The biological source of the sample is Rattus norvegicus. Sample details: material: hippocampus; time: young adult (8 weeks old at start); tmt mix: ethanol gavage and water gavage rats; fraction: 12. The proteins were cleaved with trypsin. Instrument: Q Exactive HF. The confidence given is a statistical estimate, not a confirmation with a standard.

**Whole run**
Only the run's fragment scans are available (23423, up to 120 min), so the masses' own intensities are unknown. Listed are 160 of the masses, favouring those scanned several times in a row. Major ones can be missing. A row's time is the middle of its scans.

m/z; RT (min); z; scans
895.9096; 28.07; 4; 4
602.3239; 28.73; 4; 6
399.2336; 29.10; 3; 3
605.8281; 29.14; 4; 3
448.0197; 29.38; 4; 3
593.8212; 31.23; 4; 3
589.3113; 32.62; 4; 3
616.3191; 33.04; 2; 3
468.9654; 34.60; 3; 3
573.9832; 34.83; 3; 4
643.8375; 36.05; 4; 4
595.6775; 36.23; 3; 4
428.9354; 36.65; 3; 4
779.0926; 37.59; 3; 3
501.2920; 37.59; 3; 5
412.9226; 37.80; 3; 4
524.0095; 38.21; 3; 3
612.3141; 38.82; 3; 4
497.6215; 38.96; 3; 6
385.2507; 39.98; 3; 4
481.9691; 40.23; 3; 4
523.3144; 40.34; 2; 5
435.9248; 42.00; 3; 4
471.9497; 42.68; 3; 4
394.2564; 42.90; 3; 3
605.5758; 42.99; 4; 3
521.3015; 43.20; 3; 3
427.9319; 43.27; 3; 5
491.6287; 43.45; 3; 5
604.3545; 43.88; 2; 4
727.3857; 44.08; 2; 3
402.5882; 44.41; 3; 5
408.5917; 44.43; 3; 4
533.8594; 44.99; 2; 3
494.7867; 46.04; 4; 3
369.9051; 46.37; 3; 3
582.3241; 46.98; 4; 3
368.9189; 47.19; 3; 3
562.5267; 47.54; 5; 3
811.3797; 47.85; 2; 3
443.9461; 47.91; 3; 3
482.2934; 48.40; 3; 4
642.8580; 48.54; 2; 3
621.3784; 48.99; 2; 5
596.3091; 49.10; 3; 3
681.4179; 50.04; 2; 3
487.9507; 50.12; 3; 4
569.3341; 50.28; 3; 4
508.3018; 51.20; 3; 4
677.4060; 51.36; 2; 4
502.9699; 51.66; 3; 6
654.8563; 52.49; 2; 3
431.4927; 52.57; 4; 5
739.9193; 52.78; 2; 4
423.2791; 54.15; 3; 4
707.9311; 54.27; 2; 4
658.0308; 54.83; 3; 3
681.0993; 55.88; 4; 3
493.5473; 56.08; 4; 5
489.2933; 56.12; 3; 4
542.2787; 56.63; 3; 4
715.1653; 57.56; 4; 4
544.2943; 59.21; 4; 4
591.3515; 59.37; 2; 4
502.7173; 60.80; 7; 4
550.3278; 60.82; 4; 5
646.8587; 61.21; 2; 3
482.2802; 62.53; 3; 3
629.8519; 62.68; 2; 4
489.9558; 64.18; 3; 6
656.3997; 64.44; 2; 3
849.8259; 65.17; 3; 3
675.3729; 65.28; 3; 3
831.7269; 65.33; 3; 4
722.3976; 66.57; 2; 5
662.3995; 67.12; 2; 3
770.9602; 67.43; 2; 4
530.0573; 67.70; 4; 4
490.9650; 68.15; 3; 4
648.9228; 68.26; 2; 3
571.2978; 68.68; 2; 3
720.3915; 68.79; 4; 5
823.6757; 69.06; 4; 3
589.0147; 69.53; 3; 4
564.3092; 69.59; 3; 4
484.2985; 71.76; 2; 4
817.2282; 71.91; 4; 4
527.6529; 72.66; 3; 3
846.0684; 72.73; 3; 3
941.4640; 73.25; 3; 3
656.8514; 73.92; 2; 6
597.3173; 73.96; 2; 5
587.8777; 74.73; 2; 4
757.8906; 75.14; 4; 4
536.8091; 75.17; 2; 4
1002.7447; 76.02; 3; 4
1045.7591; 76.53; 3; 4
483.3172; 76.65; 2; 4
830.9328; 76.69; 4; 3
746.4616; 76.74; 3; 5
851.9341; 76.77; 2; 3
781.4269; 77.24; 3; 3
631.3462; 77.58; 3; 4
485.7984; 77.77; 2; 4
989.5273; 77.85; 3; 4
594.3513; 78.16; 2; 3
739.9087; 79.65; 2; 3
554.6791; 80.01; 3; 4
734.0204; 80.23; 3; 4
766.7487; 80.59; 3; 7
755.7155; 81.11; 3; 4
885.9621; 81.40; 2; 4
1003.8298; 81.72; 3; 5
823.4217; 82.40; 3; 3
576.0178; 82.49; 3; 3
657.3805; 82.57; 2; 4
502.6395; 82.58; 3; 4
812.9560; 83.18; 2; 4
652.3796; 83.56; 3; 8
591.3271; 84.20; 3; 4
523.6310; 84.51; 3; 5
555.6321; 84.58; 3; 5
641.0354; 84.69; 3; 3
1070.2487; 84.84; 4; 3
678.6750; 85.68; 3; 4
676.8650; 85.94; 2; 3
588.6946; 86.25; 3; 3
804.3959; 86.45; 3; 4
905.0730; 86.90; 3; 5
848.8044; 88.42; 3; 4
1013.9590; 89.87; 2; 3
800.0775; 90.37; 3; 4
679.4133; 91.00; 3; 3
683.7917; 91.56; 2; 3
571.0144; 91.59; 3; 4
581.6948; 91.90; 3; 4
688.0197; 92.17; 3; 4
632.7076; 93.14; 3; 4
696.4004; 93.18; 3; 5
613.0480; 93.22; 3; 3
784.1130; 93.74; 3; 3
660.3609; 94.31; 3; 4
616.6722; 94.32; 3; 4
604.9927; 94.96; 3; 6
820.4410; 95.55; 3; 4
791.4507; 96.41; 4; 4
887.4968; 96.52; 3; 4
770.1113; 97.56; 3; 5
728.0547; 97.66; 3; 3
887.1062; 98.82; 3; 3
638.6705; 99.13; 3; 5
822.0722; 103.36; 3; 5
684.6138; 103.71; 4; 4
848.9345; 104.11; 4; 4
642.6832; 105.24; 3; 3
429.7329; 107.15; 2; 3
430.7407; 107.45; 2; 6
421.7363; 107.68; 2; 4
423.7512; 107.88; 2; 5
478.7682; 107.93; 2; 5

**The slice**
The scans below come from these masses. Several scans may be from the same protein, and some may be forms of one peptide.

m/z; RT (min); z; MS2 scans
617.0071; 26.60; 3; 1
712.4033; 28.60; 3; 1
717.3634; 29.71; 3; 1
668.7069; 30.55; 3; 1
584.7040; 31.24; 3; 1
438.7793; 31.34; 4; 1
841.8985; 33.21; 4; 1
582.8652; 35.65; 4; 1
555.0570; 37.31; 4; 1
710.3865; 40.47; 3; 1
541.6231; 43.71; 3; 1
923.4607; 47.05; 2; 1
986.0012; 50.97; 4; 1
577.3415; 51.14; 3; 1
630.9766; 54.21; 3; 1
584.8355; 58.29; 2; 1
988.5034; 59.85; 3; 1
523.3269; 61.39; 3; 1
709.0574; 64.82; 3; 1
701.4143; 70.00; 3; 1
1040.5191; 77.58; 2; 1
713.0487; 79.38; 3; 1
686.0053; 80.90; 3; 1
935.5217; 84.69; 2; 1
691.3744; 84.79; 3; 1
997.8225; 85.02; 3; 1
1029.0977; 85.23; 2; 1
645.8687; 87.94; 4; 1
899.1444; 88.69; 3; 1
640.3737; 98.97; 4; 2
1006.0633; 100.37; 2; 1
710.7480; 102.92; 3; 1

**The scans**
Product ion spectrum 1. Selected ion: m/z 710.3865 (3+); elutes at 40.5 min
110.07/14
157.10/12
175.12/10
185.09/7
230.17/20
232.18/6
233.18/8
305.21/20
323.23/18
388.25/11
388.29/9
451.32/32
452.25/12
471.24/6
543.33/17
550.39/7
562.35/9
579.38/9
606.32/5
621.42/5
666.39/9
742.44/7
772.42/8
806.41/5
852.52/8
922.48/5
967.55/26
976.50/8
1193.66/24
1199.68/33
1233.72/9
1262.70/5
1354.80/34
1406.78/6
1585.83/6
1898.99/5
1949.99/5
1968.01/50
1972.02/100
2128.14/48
Peak assignments: {"175.12": "y1 +R", "543.33": "y5", "562.35": "b3 +[+304.2071]-GSL", "305.21": "whole tag"}
Interpretation: [+304.2071]-GSLC[+57.0215]SGC[+57.0215]QK[+304.2071]PITGR
Assignment confidence: about even, 60%
Runners-up: another sequence or form, about even, 40%
Source protein: Paxillin (Pxn, Q66H76), if the peptide is right

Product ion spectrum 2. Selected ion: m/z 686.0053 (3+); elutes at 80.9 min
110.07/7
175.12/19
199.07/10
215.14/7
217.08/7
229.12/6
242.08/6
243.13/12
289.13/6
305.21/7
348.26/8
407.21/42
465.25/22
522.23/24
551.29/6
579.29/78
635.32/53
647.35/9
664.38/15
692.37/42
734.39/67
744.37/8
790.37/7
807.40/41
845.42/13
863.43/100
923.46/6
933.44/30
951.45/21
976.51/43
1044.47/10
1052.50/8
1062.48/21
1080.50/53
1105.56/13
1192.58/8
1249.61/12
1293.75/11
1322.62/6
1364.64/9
Peak assignments: {"175.12": "y1 +R", "407.21": "y3 +TM", "522.23": "y4 +D", "635.32": "y5 +I", "734.39": "y6 +V", "863.43": "y7 +E", "976.51": "y8 +L", "1105.56": "y9 +E", "1192.58": "y10 +S", "1249.61": "y11 +G", "1364.64": "y12 +D", "465.25": "b1 +[+304.2071]-C[+57.0215]", "579.29": "b2 +N", "692.37": "b3 +L", "807.40": "b4 +D", "951.45": "b6 +GS", "1080.50": "b7 +E", "1322.62": "b9 +LE", "289.13": "y2-NH3", "845.42": "y7-H2O", "790.37": "b4-NH3", "933.44": "b6-H2O", "1062.48": "b7-H2O", "551.29": "a2", "664.38": "a3", "923.46": "a6", "1052.50": "a7", "199.07": "int SE-H2O", "215.14": "int EL-CO", "217.08": "int SE", "229.12": "int LD", "243.13": "int EL", "305.21": "whole tag"}
Interpretation: [+304.2071]-C[+57.0215]NLDGSELEVIDTMR
Assignment confidence: almost certain, 99%
Source protein: Prolow-density lipoprotein receptor-related protein 1 (Lrp1, G3V928)

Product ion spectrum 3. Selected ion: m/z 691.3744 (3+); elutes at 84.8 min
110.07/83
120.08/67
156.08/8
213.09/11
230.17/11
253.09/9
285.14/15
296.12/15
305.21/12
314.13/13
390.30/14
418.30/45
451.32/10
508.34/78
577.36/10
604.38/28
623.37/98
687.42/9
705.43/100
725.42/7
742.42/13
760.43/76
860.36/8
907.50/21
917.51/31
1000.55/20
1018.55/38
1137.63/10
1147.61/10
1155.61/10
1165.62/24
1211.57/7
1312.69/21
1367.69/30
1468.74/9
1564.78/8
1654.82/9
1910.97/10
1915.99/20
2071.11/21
Peak assignments: {"451.32": "y1 +K[+304.2071]", "508.34": "y2 +G", "623.37": "y3 +N[+0.9840]", "760.43": "y4 +H", "907.50": "y5 +F", "1155.61": "y7 +TF", "1367.69": "y9 +PD", "1468.74": "y10 +T", "1654.82": "y11 +W", "418.30": "b1 +[+304.2071]-I", "604.38": "b2 +W", "705.43": "b3 +T", "917.51": "b5 +PD", "1018.55": "b6 +T", "1165.62": "b7 +F", "1312.69": "b8 +F", "1564.78": "b10 +HN[+0.9840]", "742.42": "y4-H2O", "687.42": "b3-H2O", "1000.55": "b6-H2O", "1147.61": "b7-H2O", "390.30": "a1", "1137.63": "a7", "213.09": "int PD", "253.09": "int HN[+0.9840]", "285.14": "int FH", "296.12": "int TPD-H2O", "314.13": "int TPD", "110.07": "imm(H)", "120.08": "imm(F)", "305.21": "whole tag"}
Interpretation: [+304.2071]-IWTPDTFFHN[+0.9840]GK[+304.2071]
Assignment confidence: almost certain, 99%
Source protein: Gamma-aminobutyric acid receptor subunit alpha-2 (Gabra2, P23576) (or a close relative)

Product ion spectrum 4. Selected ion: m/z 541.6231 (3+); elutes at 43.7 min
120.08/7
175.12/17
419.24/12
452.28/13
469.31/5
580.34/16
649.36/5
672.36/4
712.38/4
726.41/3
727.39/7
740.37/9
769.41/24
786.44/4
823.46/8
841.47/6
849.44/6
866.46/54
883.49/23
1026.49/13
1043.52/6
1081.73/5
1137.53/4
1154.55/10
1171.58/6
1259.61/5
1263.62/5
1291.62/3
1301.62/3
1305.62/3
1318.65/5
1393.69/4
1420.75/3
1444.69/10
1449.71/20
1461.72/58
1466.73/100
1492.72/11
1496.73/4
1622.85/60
Peak assignments: {"175.12": "y1 +R", "419.24": "y3 +PF", "786.44": "y6 +PNR", "883.49": "y7 +P", "1043.52": "y8 +C[+57.0215]", "1171.58": "y9 +Q", "452.28": "b1 +[+304.2071]-F", "580.34": "b2 +Q", "740.37": "b3 +C[+57.0215]", "672.36": "y5-NH3", "769.41": "y6-NH3", "866.46": "y7-NH3", "1026.49": "y8-NH3", "1154.55": "y9-NH3", "712.38": "a3", "1622.85": "precursor", "120.08": "imm(F)"}
Interpretation: [+304.2071]-FQC[+57.0215]PPNRPFR
Assignment confidence: almost certain, 99%
Source protein: Prolow-density lipoprotein receptor-related protein 1 (Lrp1, G3V928)

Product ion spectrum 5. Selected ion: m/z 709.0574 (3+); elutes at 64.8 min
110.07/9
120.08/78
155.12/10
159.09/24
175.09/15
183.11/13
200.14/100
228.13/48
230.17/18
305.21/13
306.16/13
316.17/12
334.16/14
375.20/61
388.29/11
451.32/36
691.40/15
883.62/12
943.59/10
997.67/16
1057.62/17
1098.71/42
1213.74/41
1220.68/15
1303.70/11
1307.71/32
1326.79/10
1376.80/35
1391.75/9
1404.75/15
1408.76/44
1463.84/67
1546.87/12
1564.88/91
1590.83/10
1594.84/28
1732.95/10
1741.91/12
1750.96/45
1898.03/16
Peak assignments: {"451.32": "y1 +K[+304.2071]", "883.62": "y2 +K[+304.2071]", "997.67": "y3 +N", "1098.71": "y4 +T", "1213.74": "y5 +D", "1376.80": "y6 +Y", "1463.84": "y7 +S", "1564.88": "y8 +T", "1750.96": "y9 +W", "1898.03": "y10 +F", "228.13": "b2 +NL", "375.20": "b3 +F", "1546.87": "y8-H2O", "1732.95": "y9-H2O", "200.14": "a2", "306.16": "int FW-CO", "334.16": "int FW", "120.08": "imm(F)", "159.09": "imm(W)", "305.21": "whole tag"}
Interpretation: NLFWTSYDTNK[+304.2071]K[+304.2071]
Assignment confidence: almost certain, 99%
Source protein: Prolow-density lipoprotein receptor-related protein 1 (Lrp1, G3V928)

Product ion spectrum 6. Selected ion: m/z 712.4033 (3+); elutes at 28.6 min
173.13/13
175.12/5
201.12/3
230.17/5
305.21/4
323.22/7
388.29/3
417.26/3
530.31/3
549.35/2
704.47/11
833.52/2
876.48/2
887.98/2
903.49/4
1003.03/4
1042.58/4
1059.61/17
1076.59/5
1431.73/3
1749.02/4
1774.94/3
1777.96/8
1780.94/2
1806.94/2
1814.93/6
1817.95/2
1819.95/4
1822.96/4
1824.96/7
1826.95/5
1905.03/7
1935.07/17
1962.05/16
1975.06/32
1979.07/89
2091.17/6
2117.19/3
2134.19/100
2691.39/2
Peak assignments: {"175.12": "y1 +R", "704.47": "y3 +PK[+304.2071]", "833.52": "y4 +E", "417.26": "y4^2", "1059.61": "y6 +PE", "530.31": "y6^2", "1749.02": "y9 +EQK[+304.2071]", "1935.07": "y11 +GE", "201.12": "b2 +TV", "1076.59": "b7", "1431.73": "b10 +PEE", "1042.58": "y6-NH3", "173.13": "a2", "305.21": "whole tag"}
Interpretation: TVGEEQK[+304.2071]PEEPK[+304.2071]R
Assignment confidence: almost certain, 99%
Source protein: A-kinase anchor protein 12 (Akap12, Q5QD51)

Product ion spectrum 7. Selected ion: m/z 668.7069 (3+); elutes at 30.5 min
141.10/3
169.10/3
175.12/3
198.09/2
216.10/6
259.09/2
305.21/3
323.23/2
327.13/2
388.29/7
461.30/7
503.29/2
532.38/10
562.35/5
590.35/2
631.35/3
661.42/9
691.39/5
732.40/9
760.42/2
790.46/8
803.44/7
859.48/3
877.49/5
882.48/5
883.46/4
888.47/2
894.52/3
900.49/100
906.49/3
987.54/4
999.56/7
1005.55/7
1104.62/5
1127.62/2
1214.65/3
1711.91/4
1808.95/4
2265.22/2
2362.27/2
Peak assignments: {"175.12": "y1 +R", "503.29": "y4 +TVQ", "631.35": "y5 +Q", "732.40": "y6 +T", "803.44": "y7 +A", "900.49": "y8 +P", "999.56": "y9 +V", "1127.62": "y10 +Q", "1214.65": "y11 +S", "532.38": "b2 +VK[+304.2071]", "661.42": "b3 +E", "790.46": "b4 +E", "877.49": "b5 +S", "1005.55": "b6 +Q", "1104.62": "b7 +V", "882.48": "y8-H2O", "883.46": "y8-NH3", "859.48": "b5-H2O", "987.54": "b6-H2O", "141.10": "int PA-CO", "169.10": "int PA", "198.09": "int SQ-H2O", "216.10": "int SQ", "259.09": "int EE", "562.35": "int K[+304.2071]E", "691.39": "int K[+304.2071]EE", "305.21": "whole tag"}
Interpretation: VK[+304.2071]EESQVPATQTVQR
Assignment confidence: almost certain, 99%
Source protein: A-kinase anchor protein 12 (Akap12, Q5QD51)

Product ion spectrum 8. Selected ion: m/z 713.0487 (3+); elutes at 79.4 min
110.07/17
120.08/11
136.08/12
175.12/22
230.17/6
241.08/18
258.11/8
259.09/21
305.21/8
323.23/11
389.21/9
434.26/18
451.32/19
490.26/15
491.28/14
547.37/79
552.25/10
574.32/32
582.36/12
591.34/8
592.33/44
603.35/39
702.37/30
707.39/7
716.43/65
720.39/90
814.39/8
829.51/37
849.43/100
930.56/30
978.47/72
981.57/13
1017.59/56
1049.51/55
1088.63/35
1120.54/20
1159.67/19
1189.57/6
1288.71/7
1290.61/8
Peak assignments: {"175.12": "y1 +R", "389.21": "y3 +DV", "490.26": "y4 +T", "603.35": "y5 +L", "716.43": "y6 +L", "829.51": "y7 +L", "930.56": "y8 +T", "1017.59": "y9 +S", "1088.63": "y10 +A", "1159.67": "y11 +A", "1288.71": "y12 +E", "434.26": "b1 +[+304.2071]-E", "491.28": "b2 +G", "592.33": "b3 +T", "720.39": "b4 +Q", "849.43": "b5 +E", "978.47": "b6 +E", "1049.51": "b7 +A", "1120.54": "b8 +A", "574.32": "b3-H2O", "702.37": "b4-H2O", "1189.57": "b9-H2O", "1290.61": "b10-H2O", "241.08": "int EE-H2O", "258.11": "int QE", "259.09": "int EE", "305.21": "whole tag"}
Interpretation: [+304.2071]-EGTQEEAASTLLLTDVR
Assignment confidence: almost certain, 99%
Source protein: GH3 domain containing (Ghdc, D3ZX06)

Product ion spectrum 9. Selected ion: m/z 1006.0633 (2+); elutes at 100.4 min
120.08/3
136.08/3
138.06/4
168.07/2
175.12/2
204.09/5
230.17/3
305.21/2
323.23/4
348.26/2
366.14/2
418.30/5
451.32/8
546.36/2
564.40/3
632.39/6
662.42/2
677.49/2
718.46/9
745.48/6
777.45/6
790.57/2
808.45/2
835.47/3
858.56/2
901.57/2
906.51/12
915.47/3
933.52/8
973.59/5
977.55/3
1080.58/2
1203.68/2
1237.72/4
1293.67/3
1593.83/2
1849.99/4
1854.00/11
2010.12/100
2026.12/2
Peak assignments: {"175.12": "y1 +R", "718.46": "y6", "1203.68": "y11", "1593.83": "y14 +QFD", "418.30": "b1 +[+304.2071]-L", "546.36": "b2 +Q", "808.45": "b4 +FD", "1293.67": "b9", "120.08": "imm(F)", "305.21": "whole tag"}
Interpretation: [+304.2071]-LQFDVSSPN[+0.9840]GILLFR
Assignment confidence: more likely than not, 70%
Runners-up: another sequence or form, less likely, 30%
Source protein: Exportin 7 (Xpo7, F1LQM9), if the peptide is right

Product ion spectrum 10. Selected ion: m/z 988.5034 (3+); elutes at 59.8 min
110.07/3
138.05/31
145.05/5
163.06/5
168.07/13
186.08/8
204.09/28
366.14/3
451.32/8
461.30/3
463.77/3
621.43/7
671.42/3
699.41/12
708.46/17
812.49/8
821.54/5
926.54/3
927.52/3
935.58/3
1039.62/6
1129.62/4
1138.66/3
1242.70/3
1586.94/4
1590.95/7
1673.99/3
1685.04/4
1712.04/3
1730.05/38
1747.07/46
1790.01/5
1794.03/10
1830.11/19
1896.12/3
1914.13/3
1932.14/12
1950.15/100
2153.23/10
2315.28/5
Peak assignments: {"451.32": "y1 +K[+304.2071]", "621.43": "y3 +GL", "708.46": "y4 +S", "821.54": "y5 +I", "935.58": "y6 +N", "461.30": "b2 +[+304.2071]-GV", "699.41": "b4 +TH", "812.49": "b5 +L", "926.54": "b6 +N", "463.77": "b6^2", "1039.62": "b7 +I", "671.42": "a4", "138.05": "ox HexNAc fragment", "168.07": "ox HexNAc-2H2O", "186.08": "ox HexNAc-H2O", "204.09": "ox HexNAc", "366.14": "ox HexHexNAc", "1747.07": "Y0", "1950.15": "Y1", "2153.23": "Y2", "2315.28": "Y3", "110.07": "imm(H)"}
Interpretation: [+304.2071]-GVTHLN[+1216.4229]ISGLK[+304.2071]
Assignment confidence: highly likely, 90%
Source protein: Prolow-density lipoprotein receptor-related protein 1 (Lrp1, G3V928)

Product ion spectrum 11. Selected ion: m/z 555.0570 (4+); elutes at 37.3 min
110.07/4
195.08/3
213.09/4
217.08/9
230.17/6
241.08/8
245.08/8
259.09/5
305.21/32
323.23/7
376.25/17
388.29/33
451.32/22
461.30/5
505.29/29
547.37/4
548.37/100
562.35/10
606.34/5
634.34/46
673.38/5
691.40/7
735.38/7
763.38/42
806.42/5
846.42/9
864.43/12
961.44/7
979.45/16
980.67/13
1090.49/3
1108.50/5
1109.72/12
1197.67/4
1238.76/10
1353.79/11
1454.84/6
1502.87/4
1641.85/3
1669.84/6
Peak assignments: {"451.32": "y1 +K[+304.2071]", "548.37": "y2 +P", "980.67": "y3 +K[+304.2071]", "1109.72": "y4 +E", "1238.76": "y5 +E", "1353.79": "y6 +D", "1454.84": "y7 +T", "376.25": "b1 +[+304.2071]-A", "505.29": "b2 +E", "634.34": "b3 +E", "763.38": "b4 +E", "864.43": "b5 +T", "979.45": "b6 +D", "1108.50": "b7 +E", "1669.84": "b9 +EK[+304.2071]", "846.42": "b5-H2O", "961.44": "b6-H2O", "1090.49": "b7-H2O", "606.34": "a3", "735.38": "a4", "1641.85": "a9", "217.08": "int TD", "241.08": "int EE-H2O", "245.08": "int DE", "259.09": "int EE", "562.35": "int EK[+304.2071]", "673.38": "int EEK[+304.2071]-H2O", "691.40": "int EEK[+304.2071]", "806.42": "int DEEK[+304.2071]", "305.21": "whole tag"}
Interpretation: [+304.2071]-AEEETDEEK[+304.2071]PK[+304.2071]
Assignment confidence: almost certain, 99%
Source protein: Ubiquitin carboxyl-terminal hydrolase 25 (Usp25, A0A8I5ZPF8)

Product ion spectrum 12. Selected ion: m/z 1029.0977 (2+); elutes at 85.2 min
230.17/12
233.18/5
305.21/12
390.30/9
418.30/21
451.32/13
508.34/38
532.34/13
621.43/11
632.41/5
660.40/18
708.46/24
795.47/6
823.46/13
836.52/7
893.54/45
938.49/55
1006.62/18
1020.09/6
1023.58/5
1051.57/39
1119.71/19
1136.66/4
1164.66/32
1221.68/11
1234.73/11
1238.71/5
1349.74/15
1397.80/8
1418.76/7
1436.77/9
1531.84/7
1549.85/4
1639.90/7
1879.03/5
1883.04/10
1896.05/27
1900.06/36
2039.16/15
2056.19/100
Peak assignments: {"451.32": "y1 +K[+304.2071]", "508.34": "y2 +G", "621.43": "y3 +I", "708.46": "y4 +S", "836.52": "y5 +Q", "893.54": "y6 +G", "1006.62": "y7 +L", "1119.71": "y8 +L", "1234.73": "y9 +D", "1397.80": "y10 +Y", "1639.90": "y12 +NQ", "418.30": "b1 +[+304.2071]-L", "532.34": "b2 +N", "660.40": "b3 +Q", "823.46": "b4 +Y", "938.49": "b5 +D", "1051.57": "b6 +L", "1164.66": "b7 +L", "1221.68": "b8 +G", "1349.74": "b9 +Q", "1436.77": "b10 +S", "1549.85": "b11 +I", "1418.76": "b10-H2O", "1531.84": "b11-H2O", "390.30": "a1", "632.41": "a3", "795.47": "a4", "1023.58": "a6", "1136.66": "a7", "1020.09": "precursor-H2O^2", "305.21": "whole tag"}
Interpretation: [+304.2071]-LNQYDLLGQSIGK[+304.2071]
Assignment confidence: almost certain, 99%
Source protein: Gamma-aminobutyric acid receptor subunit alpha-2 (Gabra2, P23576)

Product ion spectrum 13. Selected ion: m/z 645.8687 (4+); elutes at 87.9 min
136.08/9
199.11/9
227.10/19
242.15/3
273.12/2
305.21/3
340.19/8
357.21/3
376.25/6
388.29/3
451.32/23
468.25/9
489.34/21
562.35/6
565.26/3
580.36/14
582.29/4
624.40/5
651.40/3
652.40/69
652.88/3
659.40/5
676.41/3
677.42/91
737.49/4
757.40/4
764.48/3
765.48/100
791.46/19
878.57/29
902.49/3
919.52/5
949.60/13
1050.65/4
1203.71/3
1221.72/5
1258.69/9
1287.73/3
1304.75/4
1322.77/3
Peak assignments: {"451.32": "y1 +K[+304.2071]", "580.36": "y2 +E", "677.42": "y3 +P", "791.46": "y4 +N", "919.52": "y5 +Q", "1258.69": "y8 +PEL", "376.25": "b1 +[+304.2071]-A", "489.34": "b2 +L", "652.40": "b3 +Y", "765.48": "b4 +L", "878.57": "b5 +I", "949.60": "b6 +A", "1050.65": "b7 +T", "1221.72": "b9 +NG", "1322.77": "b10 +T", "562.35": "y2-H2O", "659.40": "y3-H2O", "902.49": "y5-NH3", "1203.71": "b9-H2O", "1304.75": "b10-H2O", "624.40": "a3", "737.49": "a4", "199.11": "int TP", "227.10": "int PE", "242.15": "int LQ", "273.12": "int TNG", "340.19": "int PEL", "468.25": "int PELQ", "582.29": "int PELQN", "136.08": "imm(Y)", "305.21": "whole tag"}
Interpretation: [+304.2071]-ALYLIATNGTPELQNPEK[+304.2071]
Assignment confidence: almost certain, 99%
Source protein: Serine/threonine-protein kinase PAK 1 (Pak1, P35465) (or a close relative)

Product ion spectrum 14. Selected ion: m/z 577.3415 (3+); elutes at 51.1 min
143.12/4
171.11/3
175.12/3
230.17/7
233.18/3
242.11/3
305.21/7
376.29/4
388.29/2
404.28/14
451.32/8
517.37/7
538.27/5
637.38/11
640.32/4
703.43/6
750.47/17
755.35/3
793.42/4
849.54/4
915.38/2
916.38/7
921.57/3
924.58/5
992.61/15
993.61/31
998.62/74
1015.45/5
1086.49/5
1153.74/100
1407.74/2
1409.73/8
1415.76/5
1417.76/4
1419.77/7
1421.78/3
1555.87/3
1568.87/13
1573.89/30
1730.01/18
Peak assignments: {"175.12": "y1 +R", "793.42": "y7", "849.54": "b2-NH3", "1730.01": "precursor", "305.21": "whole tag"}
Interpretation: [+304.2071]-EK[+304.2071]APSLFSSR
Assignment confidence: about even, 60%
Runners-up: another sequence or form, about even, 40%
Source protein: Diacylglycerol kinase (Dgke, A0A096UWG9), if the peptide is right

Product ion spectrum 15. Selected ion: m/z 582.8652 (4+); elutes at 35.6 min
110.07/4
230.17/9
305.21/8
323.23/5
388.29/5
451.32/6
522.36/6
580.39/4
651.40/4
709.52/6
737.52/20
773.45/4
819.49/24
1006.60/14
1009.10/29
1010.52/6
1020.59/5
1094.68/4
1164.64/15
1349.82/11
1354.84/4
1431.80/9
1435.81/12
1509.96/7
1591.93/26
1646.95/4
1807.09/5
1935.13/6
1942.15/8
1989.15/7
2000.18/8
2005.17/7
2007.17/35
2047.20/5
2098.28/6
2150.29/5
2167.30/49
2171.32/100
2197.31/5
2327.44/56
Peak assignments: {"451.32": "y1 +K[+304.2071]", "522.36": "y2 +A", "651.40": "y3 +E", "819.49": "y5 +PA", "1591.93": "y9", "737.52": "b1 +[+304.2071]-K[+304.2071]", "1509.96": "b5", "1807.09": "b8 +PAE", "709.52": "a1", "305.21": "whole tag"}
Interpretation: [+304.2071]-K[+304.2071]PENK[+304.2071]PAEAK[+304.2071]
Assignment confidence: almost certain, 99%
Source protein: Gamma-aminobutyric acid receptor subunit alpha-2 (Gabra2, P23576)

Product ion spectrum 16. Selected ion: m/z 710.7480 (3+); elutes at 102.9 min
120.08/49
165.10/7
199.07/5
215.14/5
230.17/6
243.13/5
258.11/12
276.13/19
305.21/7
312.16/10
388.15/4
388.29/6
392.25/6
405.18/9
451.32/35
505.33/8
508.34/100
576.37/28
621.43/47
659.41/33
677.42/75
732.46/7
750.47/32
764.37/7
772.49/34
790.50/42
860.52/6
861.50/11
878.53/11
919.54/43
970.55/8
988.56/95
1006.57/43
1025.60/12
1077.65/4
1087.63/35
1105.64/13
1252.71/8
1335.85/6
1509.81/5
Peak assignments: {"451.32": "y1 +K[+304.2071]", "508.34": "y2 +G", "621.43": "y3 +L", "750.47": "y4 +E", "878.53": "y5 +Q", "1025.60": "y6 +F", "392.25": "b1 +[+304.2071]-S", "505.33": "b2 +L", "576.37": "b3 +A", "677.42": "b4 +T", "790.50": "b5 +L", "919.54": "b6 +E", "1006.57": "b7 +S", "1105.64": "b8 +V", "1252.71": "b9 +F", "1509.81": "b11 +QE", "732.46": "y4-H2O", "860.52": "y5-H2O", "861.50": "y5-NH3", "659.41": "b4-H2O", "772.49": "b5-H2O", "988.56": "b7-H2O", "1087.63": "b8-H2O", "1077.65": "a8", "215.14": "int TL", "243.13": "int LE", "258.11": "int QE", "276.13": "int FQ", "405.18": "int FQE", "120.08": "imm(F)", "305.21": "whole tag"}
Interpretation: [+304.2071]-SLATLESVFQELGK[+304.2071]
Assignment confidence: almost certain, 99%
Source protein: Secretogranin-2 (Scg2, P10362)

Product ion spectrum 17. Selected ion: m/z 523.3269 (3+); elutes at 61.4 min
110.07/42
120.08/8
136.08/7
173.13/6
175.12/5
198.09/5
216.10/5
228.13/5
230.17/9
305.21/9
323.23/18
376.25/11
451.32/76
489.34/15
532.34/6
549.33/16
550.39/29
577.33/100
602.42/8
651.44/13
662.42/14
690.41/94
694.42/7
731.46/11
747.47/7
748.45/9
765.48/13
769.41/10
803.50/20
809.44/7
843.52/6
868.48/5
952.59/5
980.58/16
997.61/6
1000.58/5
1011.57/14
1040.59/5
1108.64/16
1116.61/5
Peak assignments: {"451.32": "y1 +K[+304.2071]", "550.39": "y2 +V", "651.44": "y3 +T", "765.48": "y4 +N", "577.33": "b4", "690.41": "b5 +I", "803.50": "b6 +L", "747.47": "y4-H2O", "748.45": "y4-NH3", "1000.58": "b8-H2O", "549.33": "a4", "662.42": "a5", "198.09": "int NT-H2O", "216.10": "int NT", "228.13": "int LN", "305.21": "whole tag"}
Interpretation: [+304.2071]-GSGAILNTVK[+304.2071]
Assignment confidence: almost certain, 98%
Source protein: DENN domain containing 1A (Dennd1a, A0ABK0LPF5)

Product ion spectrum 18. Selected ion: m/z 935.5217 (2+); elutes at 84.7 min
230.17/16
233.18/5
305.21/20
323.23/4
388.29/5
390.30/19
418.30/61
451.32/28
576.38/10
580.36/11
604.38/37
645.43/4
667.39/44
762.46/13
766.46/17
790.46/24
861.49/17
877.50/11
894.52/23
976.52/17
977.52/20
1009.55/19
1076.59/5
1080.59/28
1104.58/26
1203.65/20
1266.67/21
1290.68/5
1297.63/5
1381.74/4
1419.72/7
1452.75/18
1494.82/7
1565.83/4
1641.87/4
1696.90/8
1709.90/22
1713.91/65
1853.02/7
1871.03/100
Peak assignments: {"451.32": "y1 +K[+304.2071]", "580.36": "y2 +E", "667.39": "y3 +S", "766.46": "y4 +V", "894.52": "y5 +Q", "1009.55": "y6 +D", "1080.59": "y7 +A", "1266.67": "y8 +W", "1452.75": "y9 +W", "418.30": "b1 +[+304.2071]-L", "604.38": "b2 +W", "790.46": "b3 +W", "861.49": "b4 +A", "976.52": "b5 +D", "1104.58": "b6 +Q", "1203.65": "b7 +V", "1290.68": "b8 +S", "1419.72": "b9 +E", "877.50": "y5-NH3", "390.30": "a1", "576.38": "a2", "762.46": "a3", "1076.59": "a6", "305.21": "whole tag", "977.52": "b5+i"}
Interpretation: [+304.2071]-LWWADQVSEK[+304.2071]
Assignment confidence: almost certain, 99%
Source protein: Prolow-density lipoprotein receptor-related protein 1 (Lrp1, G3V928)

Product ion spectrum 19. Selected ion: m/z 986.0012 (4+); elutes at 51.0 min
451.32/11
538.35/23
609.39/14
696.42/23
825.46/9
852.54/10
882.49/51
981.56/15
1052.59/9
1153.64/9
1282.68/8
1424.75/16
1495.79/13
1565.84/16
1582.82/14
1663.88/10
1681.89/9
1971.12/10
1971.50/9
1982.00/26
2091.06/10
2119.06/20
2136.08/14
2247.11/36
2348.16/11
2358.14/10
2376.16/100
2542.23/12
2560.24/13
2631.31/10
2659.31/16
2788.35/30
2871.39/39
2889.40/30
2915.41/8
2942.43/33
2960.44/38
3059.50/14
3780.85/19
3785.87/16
Peak assignments: {"451.32": "y1 +K[+304.2071]", "538.35": "y2 +S", "609.39": "y3 +A", "696.42": "y4 +S", "825.46": "y5 +E", "882.49": "y6 +G", "981.56": "y7 +V", "1052.59": "y8 +A", "1153.64": "y9 +T", "1282.68": "y10 +E", "1565.84": "y13 +PSV", "852.54": "b2 +[+304.2071]-K[+304.2071]D", "1424.75": "b8", "1495.79": "b9 +A", "1582.82": "b10 +S", "1681.89": "b11 +V", "1982.00": "b15", "2119.06": "b16 +H", "2247.11": "b17 +Q", "2376.16": "b18 +E", "2560.24": "b20 +PS", "2659.31": "b21 +V", "2788.35": "b22 +E", "2889.40": "b23 +T", "2960.44": "b24 +A", "3059.50": "b25 +V", "1663.88": "b11-H2O", "2358.14": "b18-H2O", "2542.23": "b20-H2O", "2871.39": "b23-H2O", "2942.43": "b24-H2O", "2091.06": "a16", "2348.16": "a18", "2631.31": "a21"}
Interpretation: [+304.2071]-K[+304.2071]DEGEGAEASVGAGDHQEPSVETAVGESASK[+304.2071]
Assignment confidence: almost certain, 99%
Source protein: A-kinase anchor protein 12 (Akap12, Q5QD51)

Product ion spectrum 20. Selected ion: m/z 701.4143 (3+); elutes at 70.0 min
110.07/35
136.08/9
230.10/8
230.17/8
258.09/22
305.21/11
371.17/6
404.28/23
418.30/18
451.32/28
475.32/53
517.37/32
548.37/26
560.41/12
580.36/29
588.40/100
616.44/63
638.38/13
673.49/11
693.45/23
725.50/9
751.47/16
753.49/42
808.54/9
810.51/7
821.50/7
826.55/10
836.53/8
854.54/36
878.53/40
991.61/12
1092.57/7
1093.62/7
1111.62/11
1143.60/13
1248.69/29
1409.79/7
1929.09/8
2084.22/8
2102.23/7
Peak assignments: {"451.32": "y1 +K[+304.2071]", "580.36": "y2 +E", "693.45": "y3 +L", "821.50": "y4 +Q", "878.53": "y5 +G", "991.61": "y6 +I", "1248.69": "y8 +PC[+57.0215]", "418.30": "b1 +[+304.2071]-I", "517.37": "b2 +V", "616.44": "b3 +V", "753.49": "b4 +H", "854.54": "b5 +T", "1111.62": "b7 +PC[+57.0215]", "1409.79": "b10 +IGQ", "836.53": "b5-H2O", "1093.62": "b7-H2O", "725.50": "a4", "826.55": "a5", "2102.23": "precursor", "230.10": "int PC[+57.0215]-CO", "258.09": "int PC[+57.0215]", "371.17": "int PC[+57.0215]I", "110.07": "imm(H)", "305.21": "whole tag"}
Interpretation: [+304.2071]-IVVHTPC[+57.0215]IGQLEK[+304.2071]
Assignment confidence: almost certain, 99%
Source protein: Diacylglycerol kinase zeta (Dgkz, O08560)

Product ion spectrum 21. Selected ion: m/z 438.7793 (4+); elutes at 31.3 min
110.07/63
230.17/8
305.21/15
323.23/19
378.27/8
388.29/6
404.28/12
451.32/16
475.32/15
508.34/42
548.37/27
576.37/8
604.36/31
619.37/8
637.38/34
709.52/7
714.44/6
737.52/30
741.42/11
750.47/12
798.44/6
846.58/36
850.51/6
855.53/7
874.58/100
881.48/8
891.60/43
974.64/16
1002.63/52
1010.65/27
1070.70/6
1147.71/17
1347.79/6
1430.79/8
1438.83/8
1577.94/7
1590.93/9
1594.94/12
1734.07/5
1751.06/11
Peak assignments: {"451.32": "y1 +K[+304.2071]", "508.34": "y2 +G", "637.38": "y3 +E", "750.47": "y4 +L", "737.52": "b1 +[+304.2071]-K[+304.2071]", "874.58": "b2 +H", "1002.63": "b3 +Q", "619.37": "y3-H2O", "709.52": "a1", "846.58": "a2", "974.64": "a3", "110.07": "imm(H)", "305.21": "whole tag"}
Interpretation: [+304.2071]-K[+304.2071]HQLEGK[+304.2071]
Assignment confidence: almost certain, 99%
Source protein: Intersectin-1 (Itsn1, Q9WVE9)

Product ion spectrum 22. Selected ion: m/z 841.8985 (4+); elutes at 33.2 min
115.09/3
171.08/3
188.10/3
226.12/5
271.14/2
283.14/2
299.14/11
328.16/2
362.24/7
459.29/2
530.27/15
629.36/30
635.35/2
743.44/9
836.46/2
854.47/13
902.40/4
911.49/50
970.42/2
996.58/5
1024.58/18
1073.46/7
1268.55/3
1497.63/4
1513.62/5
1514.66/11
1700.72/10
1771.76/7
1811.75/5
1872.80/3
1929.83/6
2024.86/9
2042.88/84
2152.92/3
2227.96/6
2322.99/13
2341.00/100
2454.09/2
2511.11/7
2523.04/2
Peak assignments: {"530.27": "y5", "902.40": "y9", "1073.46": "y11 +GN", "1514.66": "y15", "1700.72": "y17 +GE", "1771.76": "y18 +A", "1872.80": "y19 +T", "1929.83": "y20 +G", "2042.88": "y21 +P[+15.9949]", "2227.96": "y23 +GQ", "2341.00": "y24 +P[+15.9949]", "2454.09": "y25 +L", "2511.11": "y26 +G", "362.24": "b1 +[+304.2071]-G", "459.29": "b2 +P", "629.36": "b4 +P[+15.9949]G", "854.47": "b6 +PQ", "911.49": "b7 +G", "1024.58": "b8 +L", "328.16": "y3-NH3", "1497.63": "y15-NH3", "2024.86": "y21-H2O", "2152.92": "y22-H2O", "2322.99": "y24-H2O", "836.46": "b6-H2O", "996.58": "a8", "171.08": "int P[+15.9949]G", "226.12": "int PQ", "283.14": "int GPQ", "299.14": "int P[+15.9949]GQ"}
Interpretation: [+304.2071]-GPP[+15.9949]GPQGLP[+15.9949]GQP[+15.9949]GTAGEP[+15.9949]GRDGNP[+15.9949]GSDGQP[+15.9949]GR
Assignment confidence: more likely than not, 75%
Runners-up: another sequence or form, less likely, 25%
Source protein: Collagen alpha-1(III) chain (Col3a1, P13941), if the peptide is right

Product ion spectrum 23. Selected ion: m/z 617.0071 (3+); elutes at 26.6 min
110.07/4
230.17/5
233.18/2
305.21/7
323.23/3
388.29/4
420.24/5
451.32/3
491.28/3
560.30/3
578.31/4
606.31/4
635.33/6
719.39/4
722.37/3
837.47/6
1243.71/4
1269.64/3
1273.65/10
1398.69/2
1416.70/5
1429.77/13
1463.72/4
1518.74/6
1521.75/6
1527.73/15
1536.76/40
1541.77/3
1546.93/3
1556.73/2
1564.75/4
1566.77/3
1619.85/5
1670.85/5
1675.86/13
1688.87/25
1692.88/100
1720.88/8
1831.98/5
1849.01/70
Peak assignments: {"451.32": "y1 +K[+304.2071]", "837.47": "y5", "1243.71": "y8 +IHR", "1429.77": "y10 +GE", "420.24": "b1 +[+304.2071]-D", "606.31": "b3 +GE", "719.39": "b4 +I", "635.33": "b9^2", "1398.69": "b10 +E", "578.31": "a3", "1849.01": "precursor", "110.07": "imm(H)", "305.21": "whole tag"}
Interpretation: [+304.2071]-DGEIHRGEAEK[+304.2071]
Assignment confidence: highly likely, 90%
Source protein: Myelin basic protein (Mbp, A0A8L2QCF0)

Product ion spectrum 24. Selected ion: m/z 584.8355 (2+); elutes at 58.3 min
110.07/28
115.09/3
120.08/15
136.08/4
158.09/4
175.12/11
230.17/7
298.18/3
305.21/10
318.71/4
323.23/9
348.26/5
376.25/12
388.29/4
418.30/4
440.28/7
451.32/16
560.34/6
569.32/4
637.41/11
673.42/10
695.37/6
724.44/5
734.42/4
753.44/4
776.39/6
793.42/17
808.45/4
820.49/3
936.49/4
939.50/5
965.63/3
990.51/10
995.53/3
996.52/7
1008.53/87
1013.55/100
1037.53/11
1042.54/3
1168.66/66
Peak assignments: {"175.12": "y1 +R", "793.42": "y7", "376.25": "b1 +[+304.2071]-A", "560.34": "b3 +PS", "673.42": "b4 +L", "820.49": "b5 +F", "158.09": "y1-NH3", "776.39": "y7-NH3", "348.26": "a1", "1168.66": "precursor", "120.08": "imm(F)", "305.21": "whole tag"}
Interpretation: [+304.2071]-APSLFSSR
Assignment confidence: almost certain, 99%
Source protein: Diacylglycerol kinase (Dgke, A0A096UWG9)

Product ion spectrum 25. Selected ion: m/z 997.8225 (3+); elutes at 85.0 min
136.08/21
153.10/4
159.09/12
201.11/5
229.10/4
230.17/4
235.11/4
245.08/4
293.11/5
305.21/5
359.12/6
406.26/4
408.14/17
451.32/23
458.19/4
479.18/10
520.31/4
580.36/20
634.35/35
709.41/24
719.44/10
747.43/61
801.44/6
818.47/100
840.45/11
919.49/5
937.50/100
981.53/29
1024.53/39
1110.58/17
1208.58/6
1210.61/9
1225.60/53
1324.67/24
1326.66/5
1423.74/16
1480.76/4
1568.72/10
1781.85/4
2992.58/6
Peak assignments: {"451.32": "y1 +K[+304.2071]", "580.36": "y2 +E", "709.41": "y3 +E", "840.45": "y4 +M", "937.50": "y5 +P", "1024.53": "y6 +S", "1210.61": "y7 +W", "1568.72": "y11", "406.26": "b1 +[+304.2071]-T", "520.31": "b2 +N", "634.35": "b3 +N", "747.43": "b4 +I", "818.47": "b5 +A", "981.53": "b6 +Y", "1110.58": "b7 +E", "1225.60": "b8 +D", "1324.67": "b9 +V", "1423.74": "b10 +V", "1480.76": "b11 +G", "1781.85": "b14 +GED", "919.49": "y5-H2O", "801.44": "b5-NH3", "1208.58": "b8-NH3", "719.44": "a4", "201.11": "int PM-CO", "229.10": "int PM", "235.11": "int AY", "245.08": "int ED", "293.11": "int YE", "359.12": "int GGED", "408.14": "int YED", "479.18": "int AYED", "136.08": "imm(Y)", "159.09": "imm(W)", "305.21": "whole tag"}
Interpretation: [+304.2071]-TNNIAYEDVVGGEDWSPMEEK[+304.2071]
Assignment confidence: almost certain, 99%
Source protein: Secretogranin-2 (Scg2, P10362)

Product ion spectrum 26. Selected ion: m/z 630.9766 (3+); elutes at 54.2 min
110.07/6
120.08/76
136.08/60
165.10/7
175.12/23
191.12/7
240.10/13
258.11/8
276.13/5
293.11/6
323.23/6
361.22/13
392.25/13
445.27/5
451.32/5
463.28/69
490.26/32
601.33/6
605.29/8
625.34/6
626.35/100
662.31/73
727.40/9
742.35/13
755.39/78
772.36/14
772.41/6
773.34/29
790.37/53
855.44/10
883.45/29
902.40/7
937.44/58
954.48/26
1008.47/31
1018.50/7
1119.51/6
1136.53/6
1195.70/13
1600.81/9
Peak assignments: {"175.12": "y1 +R", "361.22": "y3 +SV", "490.26": "y4 +E", "605.29": "y5 +D", "662.31": "y6 +G", "790.37": "y7 +Q", "937.44": "y8 +F", "1008.47": "y9 +A", "1136.53": "y10 +Q", "392.25": "b1 +[+304.2071]-S", "463.28": "b2 +A", "626.35": "b3 +Y", "755.39": "b4 +E", "883.45": "b5 +Q", "954.48": "b6 +A", "772.36": "y7-H2O", "773.34": "y7-NH3", "1119.51": "y10-NH3", "445.27": "b2-H2O", "727.40": "a4", "240.10": "int EQ-H2O", "258.11": "int EQ", "276.13": "int FQ", "293.11": "int YE", "120.08": "imm(F)", "136.08": "imm(Y)"}
Interpretation: [+304.2071]-SAYEQAFQGDESVR
Assignment confidence: almost certain, 99%
Source protein: Prolow-density lipoprotein receptor-related protein 1 (Lrp1, G3V928)

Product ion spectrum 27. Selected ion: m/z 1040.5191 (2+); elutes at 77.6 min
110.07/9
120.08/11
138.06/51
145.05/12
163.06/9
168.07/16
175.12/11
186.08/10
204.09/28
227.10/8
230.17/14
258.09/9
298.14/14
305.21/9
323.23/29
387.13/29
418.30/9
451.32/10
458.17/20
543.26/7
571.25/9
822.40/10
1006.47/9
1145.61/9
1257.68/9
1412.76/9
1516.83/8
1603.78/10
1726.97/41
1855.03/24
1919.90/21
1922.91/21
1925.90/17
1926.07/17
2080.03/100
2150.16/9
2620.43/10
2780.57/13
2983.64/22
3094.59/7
Peak assignments: {"175.12": "y1 +R", "1145.61": "y11", "1603.78": "y15", "1006.47": "b7", "2080.03": "precursor", "305.21": "whole tag"}
Interpretation: [+304.2071]-GDEEAEALAC[+57.0215]SANALVR
Assignment confidence: highly likely, 90%
Source protein: Solute carrier family 12 member 9 (Slc12a9, Q66HR0)

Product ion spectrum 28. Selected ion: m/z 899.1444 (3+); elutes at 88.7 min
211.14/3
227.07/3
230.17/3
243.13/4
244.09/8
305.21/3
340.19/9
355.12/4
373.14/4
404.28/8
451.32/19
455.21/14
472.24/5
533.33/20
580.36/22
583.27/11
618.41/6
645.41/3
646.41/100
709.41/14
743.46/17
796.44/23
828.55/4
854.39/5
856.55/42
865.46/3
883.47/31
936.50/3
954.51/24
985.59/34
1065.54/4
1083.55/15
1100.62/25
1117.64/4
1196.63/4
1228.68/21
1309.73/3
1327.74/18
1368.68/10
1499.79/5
Peak assignments: {"451.32": "y1 +K[+304.2071]", "580.36": "y2 +E", "709.41": "y3 +E", "796.44": "y4 +S", "883.47": "y5 +S", "954.51": "y6 +A", "1083.55": "y7 +E", "1196.63": "y8 +L", "1368.68": "y10 +GD", "404.28": "b1 +[+304.2071]-V", "533.33": "b2 +E", "646.41": "b3 +L", "743.46": "b4 +P", "856.55": "b5 +L", "985.59": "b6 +E", "1100.62": "b7 +D", "1228.68": "b8 +Q", "1327.74": "b9 +V", "1499.79": "b11 +GD", "865.46": "y5-H2O", "936.50": "y6-H2O", "1065.54": "y7-H2O", "1309.73": "b9-H2O", "618.41": "a3", "828.55": "a5", "211.14": "int LP", "243.13": "int EL", "244.09": "int DQ", "340.19": "int ELP", "355.12": "int EDQ-H2O", "373.14": "int EDQ", "455.21": "int PLED", "583.27": "int PLEDQ", "305.21": "whole tag"}
Interpretation: [+304.2071]-VELPLEDQVGDLEASSEEK[+304.2071]
Assignment confidence: almost certain, 99%
Source protein: A-kinase anchor protein 12 (Akap12, Q5QD51)

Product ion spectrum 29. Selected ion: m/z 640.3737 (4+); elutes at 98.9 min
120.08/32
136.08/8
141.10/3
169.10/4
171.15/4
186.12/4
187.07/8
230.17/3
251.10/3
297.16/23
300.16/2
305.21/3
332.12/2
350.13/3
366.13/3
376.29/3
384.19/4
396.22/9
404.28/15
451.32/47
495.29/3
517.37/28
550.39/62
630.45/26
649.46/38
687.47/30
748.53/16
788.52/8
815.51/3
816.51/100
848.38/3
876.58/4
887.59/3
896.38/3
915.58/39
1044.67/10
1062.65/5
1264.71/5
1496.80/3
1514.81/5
Peak assignments: {"451.32": "y1 +K[+304.2071]", "550.39": "y2 +V", "649.46": "y3 +V", "748.53": "y4 +V", "876.58": "y5 +Q", "1044.67": "y7 +PA", "404.28": "b1 +[+304.2071]-V", "517.37": "b2 +I", "630.45": "b3 +L", "687.47": "b4 +G", "816.51": "b5 +E", "915.58": "b6 +V", "1062.65": "b7 +F", "1264.71": "b9 +SD", "1514.81": "b11 +YS", "376.29": "a1", "788.52": "a5", "887.59": "a6", "141.10": "int PA-CO", "169.10": "int PA", "187.07": "int GE", "251.10": "int YS", "297.16": "int PAQ", "300.16": "int LGE", "332.12": "int FSD-H2O", "350.13": "int FSD", "366.13": "int SDY", "384.19": "int SPAQ", "396.22": "int PAQV", "495.29": "int PAQVV", "120.08": "imm(F)", "136.08": "imm(Y)", "305.21": "whole tag"}
Interpretation: [+304.2071]-VILGEVFSDYSPAQVVVK[+304.2071]
Assignment confidence: almost certain, 99%
Source protein: non-specific serine/threonine protein kinase (Lmtk3, F1LSB5)

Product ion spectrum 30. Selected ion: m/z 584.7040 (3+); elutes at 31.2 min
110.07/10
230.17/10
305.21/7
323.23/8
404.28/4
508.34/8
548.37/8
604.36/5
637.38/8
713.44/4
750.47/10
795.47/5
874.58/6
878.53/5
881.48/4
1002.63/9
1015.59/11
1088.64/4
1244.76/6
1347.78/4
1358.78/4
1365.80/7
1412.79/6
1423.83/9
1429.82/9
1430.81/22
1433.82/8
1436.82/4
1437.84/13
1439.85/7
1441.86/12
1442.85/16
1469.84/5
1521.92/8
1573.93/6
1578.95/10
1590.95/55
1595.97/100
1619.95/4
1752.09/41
The same neutral mass as scan 21, at another charge and at about the same time. Shared peaks include that scan's b2, b3, y2, y3 and y4.
Peak assignments: {"508.34": "y2 +GK[+304.2071]", "637.38": "y3 +E", "750.47": "y4 +L", "878.53": "y5 +Q", "1015.59": "y6 +H", "874.58": "b2 +[+304.2071]-K[+304.2071]H", "1002.63": "b3 +Q", "1244.76": "b5 +LE", "1752.09": "precursor", "110.07": "imm(H)", "305.21": "whole tag"}
Interpretation: [+304.2071]-K[+304.2071]HQLEGK[+304.2071]
Assignment confidence: highly likely, 90%
Source protein: Intersectin-1 (Itsn1, Q9WVE9)

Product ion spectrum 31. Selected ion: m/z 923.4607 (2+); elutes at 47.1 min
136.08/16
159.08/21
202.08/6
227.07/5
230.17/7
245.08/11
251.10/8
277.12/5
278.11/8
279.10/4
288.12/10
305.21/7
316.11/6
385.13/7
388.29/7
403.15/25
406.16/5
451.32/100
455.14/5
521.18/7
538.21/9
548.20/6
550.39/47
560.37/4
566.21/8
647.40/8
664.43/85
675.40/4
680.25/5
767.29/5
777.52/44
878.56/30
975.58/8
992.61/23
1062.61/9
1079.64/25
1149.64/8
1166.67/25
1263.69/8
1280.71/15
Peak assignments: {"451.32": "y1 +K[+304.2071]", "550.39": "y2 +V", "664.43": "y3 +N", "777.52": "y4 +L", "878.56": "y5 +T", "992.61": "y6 +N", "1079.64": "y7 +S", "1166.67": "y8 +S", "1280.71": "y9 +N", "159.08": "b2 +SA", "288.12": "b3 +E", "403.15": "b4 +D", "566.21": "b5 +Y", "680.25": "b6 +N", "767.29": "b7 +S", "647.40": "y3-NH3", "975.58": "y6-NH3", "1062.61": "y7-NH3", "1149.64": "y8-NH3", "1263.69": "y9-NH3", "385.13": "b4-H2O", "548.20": "b5-H2O", "538.21": "a5", "202.08": "int NS", "227.07": "int ED-H2O", "245.08": "int ED", "251.10": "int DY-CO", "278.11": "int YN", "279.10": "int DY", "316.11": "int AED", "136.08": "imm(Y)", "305.21": "whole tag"}
Interpretation: SAEDYNSSNTLNVK[+304.2071]
Assignment confidence: almost certain, 99%
Source protein: Serine/threonine-protein kinase PAK 1 (Pak1, P35465)

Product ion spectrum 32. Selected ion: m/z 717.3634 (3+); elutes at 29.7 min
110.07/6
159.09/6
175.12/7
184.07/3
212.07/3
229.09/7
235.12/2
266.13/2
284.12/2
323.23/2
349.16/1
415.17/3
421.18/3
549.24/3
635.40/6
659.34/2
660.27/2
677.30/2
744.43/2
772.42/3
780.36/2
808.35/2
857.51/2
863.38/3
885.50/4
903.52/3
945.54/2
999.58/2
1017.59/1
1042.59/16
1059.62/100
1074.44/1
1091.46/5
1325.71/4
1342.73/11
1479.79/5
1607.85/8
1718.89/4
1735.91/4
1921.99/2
Peak assignments: {"175.12": "y1 +R", "635.40": "y5", "1059.62": "y9", "1342.73": "y12 +PAD", "1479.79": "y13 +H", "1607.85": "y15 +GA", "1735.91": "y16 +Q", "1921.99": "y17 +W", "229.09": "b2 +NN", "415.17": "b3 +W", "808.35": "b7", "1091.46": "b10 +PAD", "945.54": "y8-NH3", "1042.59": "y9-NH3", "1325.71": "y12-NH3", "1718.89": "y16-NH3", "212.07": "b2-NH3", "1074.44": "b10-NH3", "780.36": "a7", "235.12": "int HP", "266.13": "int GAH", "284.12": "int PAD", "421.18": "int HPAD", "659.34": "int PGNRPH", "110.07": "imm(H)", "159.09": "imm(W)"}
Interpretation: NNWQGAHPADPGNRPHLIR
Assignment confidence: highly likely, 90%
Source protein: Myelin basic protein (Mbp, A0A8L2QCF0)

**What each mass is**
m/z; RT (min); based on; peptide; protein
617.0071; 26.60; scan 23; [+304.2071]-DGEIHRGEAEK[+304.2071]; Mbp
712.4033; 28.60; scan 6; TVGEEQK[+304.2071]PEEPK[+304.2071]R; Akap12
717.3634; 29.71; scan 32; NNWQGAHPADPGNRPHLIR; Mbp
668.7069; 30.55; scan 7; VK[+304.2071]EESQVPATQTVQR; Akap12
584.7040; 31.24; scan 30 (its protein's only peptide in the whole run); [+304.2071]-K[+304.2071]HQLEGK[+304.2071]; Itsn1 (rests on one peptide)
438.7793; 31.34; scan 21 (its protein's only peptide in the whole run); [+304.2071]-K[+304.2071]HQLEGK[+304.2071]; Itsn1 (rests on one peptide)
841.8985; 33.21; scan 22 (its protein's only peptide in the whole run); [+304.2071]-GPP[+15.9949]GPQGLP[+15.9949]GQP[+15.9949]GTAGEP[+15.9949]GRDGNP[+15.9949]GSDGQP[+15.9949]GR (uncertain); Col3a1, if the peptide is right (rests on one peptide)
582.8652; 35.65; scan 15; [+304.2071]-K[+304.2071]PENK[+304.2071]PAEAK[+304.2071]; Gabra2
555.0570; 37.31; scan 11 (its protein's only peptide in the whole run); [+304.2071]-AEEETDEEK[+304.2071]PK[+304.2071]; Usp25 (rests on one peptide)
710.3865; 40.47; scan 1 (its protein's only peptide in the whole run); [+304.2071]-GSLC[+57.0215]SGC[+57.0215]QK[+304.2071]PITGR (uncertain); Pxn, if the peptide is right (rests on one peptide)
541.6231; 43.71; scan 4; [+304.2071]-FQC[+57.0215]PPNRPFR; Lrp1
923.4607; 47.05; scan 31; SAEDYNSSNTLNVK[+304.2071]; Pak1
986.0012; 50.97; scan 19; [+304.2071]-K[+304.2071]DEGEGAEASVGAGDHQEPSVETAVGESASK[+304.2071]; Akap12
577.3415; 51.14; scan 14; [+304.2071]-EK[+304.2071]APSLFSSR (uncertain); Dgke, if the peptide is right
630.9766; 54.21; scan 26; [+304.2071]-SAYEQAFQGDESVR; Lrp1
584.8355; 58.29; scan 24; [+304.2071]-APSLFSSR; Dgke
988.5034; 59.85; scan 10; [+304.2071]-GVTHLN[+1216.4229]ISGLK[+304.2071]; Lrp1
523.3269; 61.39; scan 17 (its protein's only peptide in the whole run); [+304.2071]-GSGAILNTVK[+304.2071]; Dennd1a (rests on one peptide)
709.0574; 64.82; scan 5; NLFWTSYDTNK[+304.2071]K[+304.2071]; Lrp1
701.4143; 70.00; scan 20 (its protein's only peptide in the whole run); [+304.2071]-IVVHTPC[+57.0215]IGQLEK[+304.2071]; Dgkz (rests on one peptide)
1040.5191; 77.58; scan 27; [+304.2071]-GDEEAEALAC[+57.0215]SANALVR; Slc12a9
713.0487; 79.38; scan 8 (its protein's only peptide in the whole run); [+304.2071]-EGTQEEAASTLLLTDVR; Ghdc (rests on one peptide)
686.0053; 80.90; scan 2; [+304.2071]-C[+57.0215]NLDGSELEVIDTMR; Lrp1
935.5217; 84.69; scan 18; [+304.2071]-LWWADQVSEK[+304.2071]; Lrp1
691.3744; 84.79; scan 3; [+304.2071]-IWTPDTFFHN[+0.9840]GK[+304.2071]; Gabra2 (or a close relative)
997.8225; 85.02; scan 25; [+304.2071]-TNNIAYEDVVGGEDWSPMEEK[+304.2071]; Scg2
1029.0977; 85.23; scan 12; [+304.2071]-LNQYDLLGQSIGK[+304.2071]; Gabra2
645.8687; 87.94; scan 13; [+304.2071]-ALYLIATNGTPELQNPEK[+304.2071]; Pak1 (or a close relative)
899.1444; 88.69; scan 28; [+304.2071]-VELPLEDQVGDLEASSEEK[+304.2071]; Akap12
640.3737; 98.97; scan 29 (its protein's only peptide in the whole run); [+304.2071]-VILGEVFSDYSPAQVVVK[+304.2071]; Lmtk3 (rests on one peptide)
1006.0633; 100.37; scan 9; [+304.2071]-LQFDVSSPN[+0.9840]GILLFR (uncertain); Xpo7, if the peptide is right
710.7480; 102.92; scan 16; [+304.2071]-SLATLESVFQELGK[+304.2071]; Scg2

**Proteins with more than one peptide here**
- Scans 2, 4, 5, 10, 18 and 26: 6 peptides of Prolow-density lipoprotein receptor-related protein 1 (Lrp1, G3V928). These scans cover residues 1672-1683, 1770-1784, 1800-1809, 3694-3703, 3889-3902 and 3949-3959 of its 4545 residues.
- Scans 3, 12 and 15: 3 peptides of Gamma-aminobutyric acid receptor subunit alpha-2 (Gabra2, P23576). These scans cover residues 121-132, 215-227 and 399-408 of its 451 residues. 1 of the peptides could also come from a close relative.
- Scans 6, 7, 19 and 28: 4 peptides of A-kinase anchor protein 12 (Akap12, Q5QD51). These scans cover residues 185-215, 356-374, 646-658 and 1029-1043 of its 1687 residues.
- Scans 13 and 31: 2 peptides of Serine/threonine-protein kinase PAK 1 (Pak1, P35465). These scans cover residues 149-162 and 471-488 of its 544 residues. 1 of the peptides could also come from a close relative.
- Scans 16 and 25: 2 peptides of Secretogranin-2 (Scg2, P10362). These scans cover residues 196-209 and 238-258 of its 619 residues.
- Scans 23 and 32: 2 peptides of Myelin basic protein (Mbp, A0A8L2QCF0). These scans cover residues 18-28 and 75-93 of its 328 residues.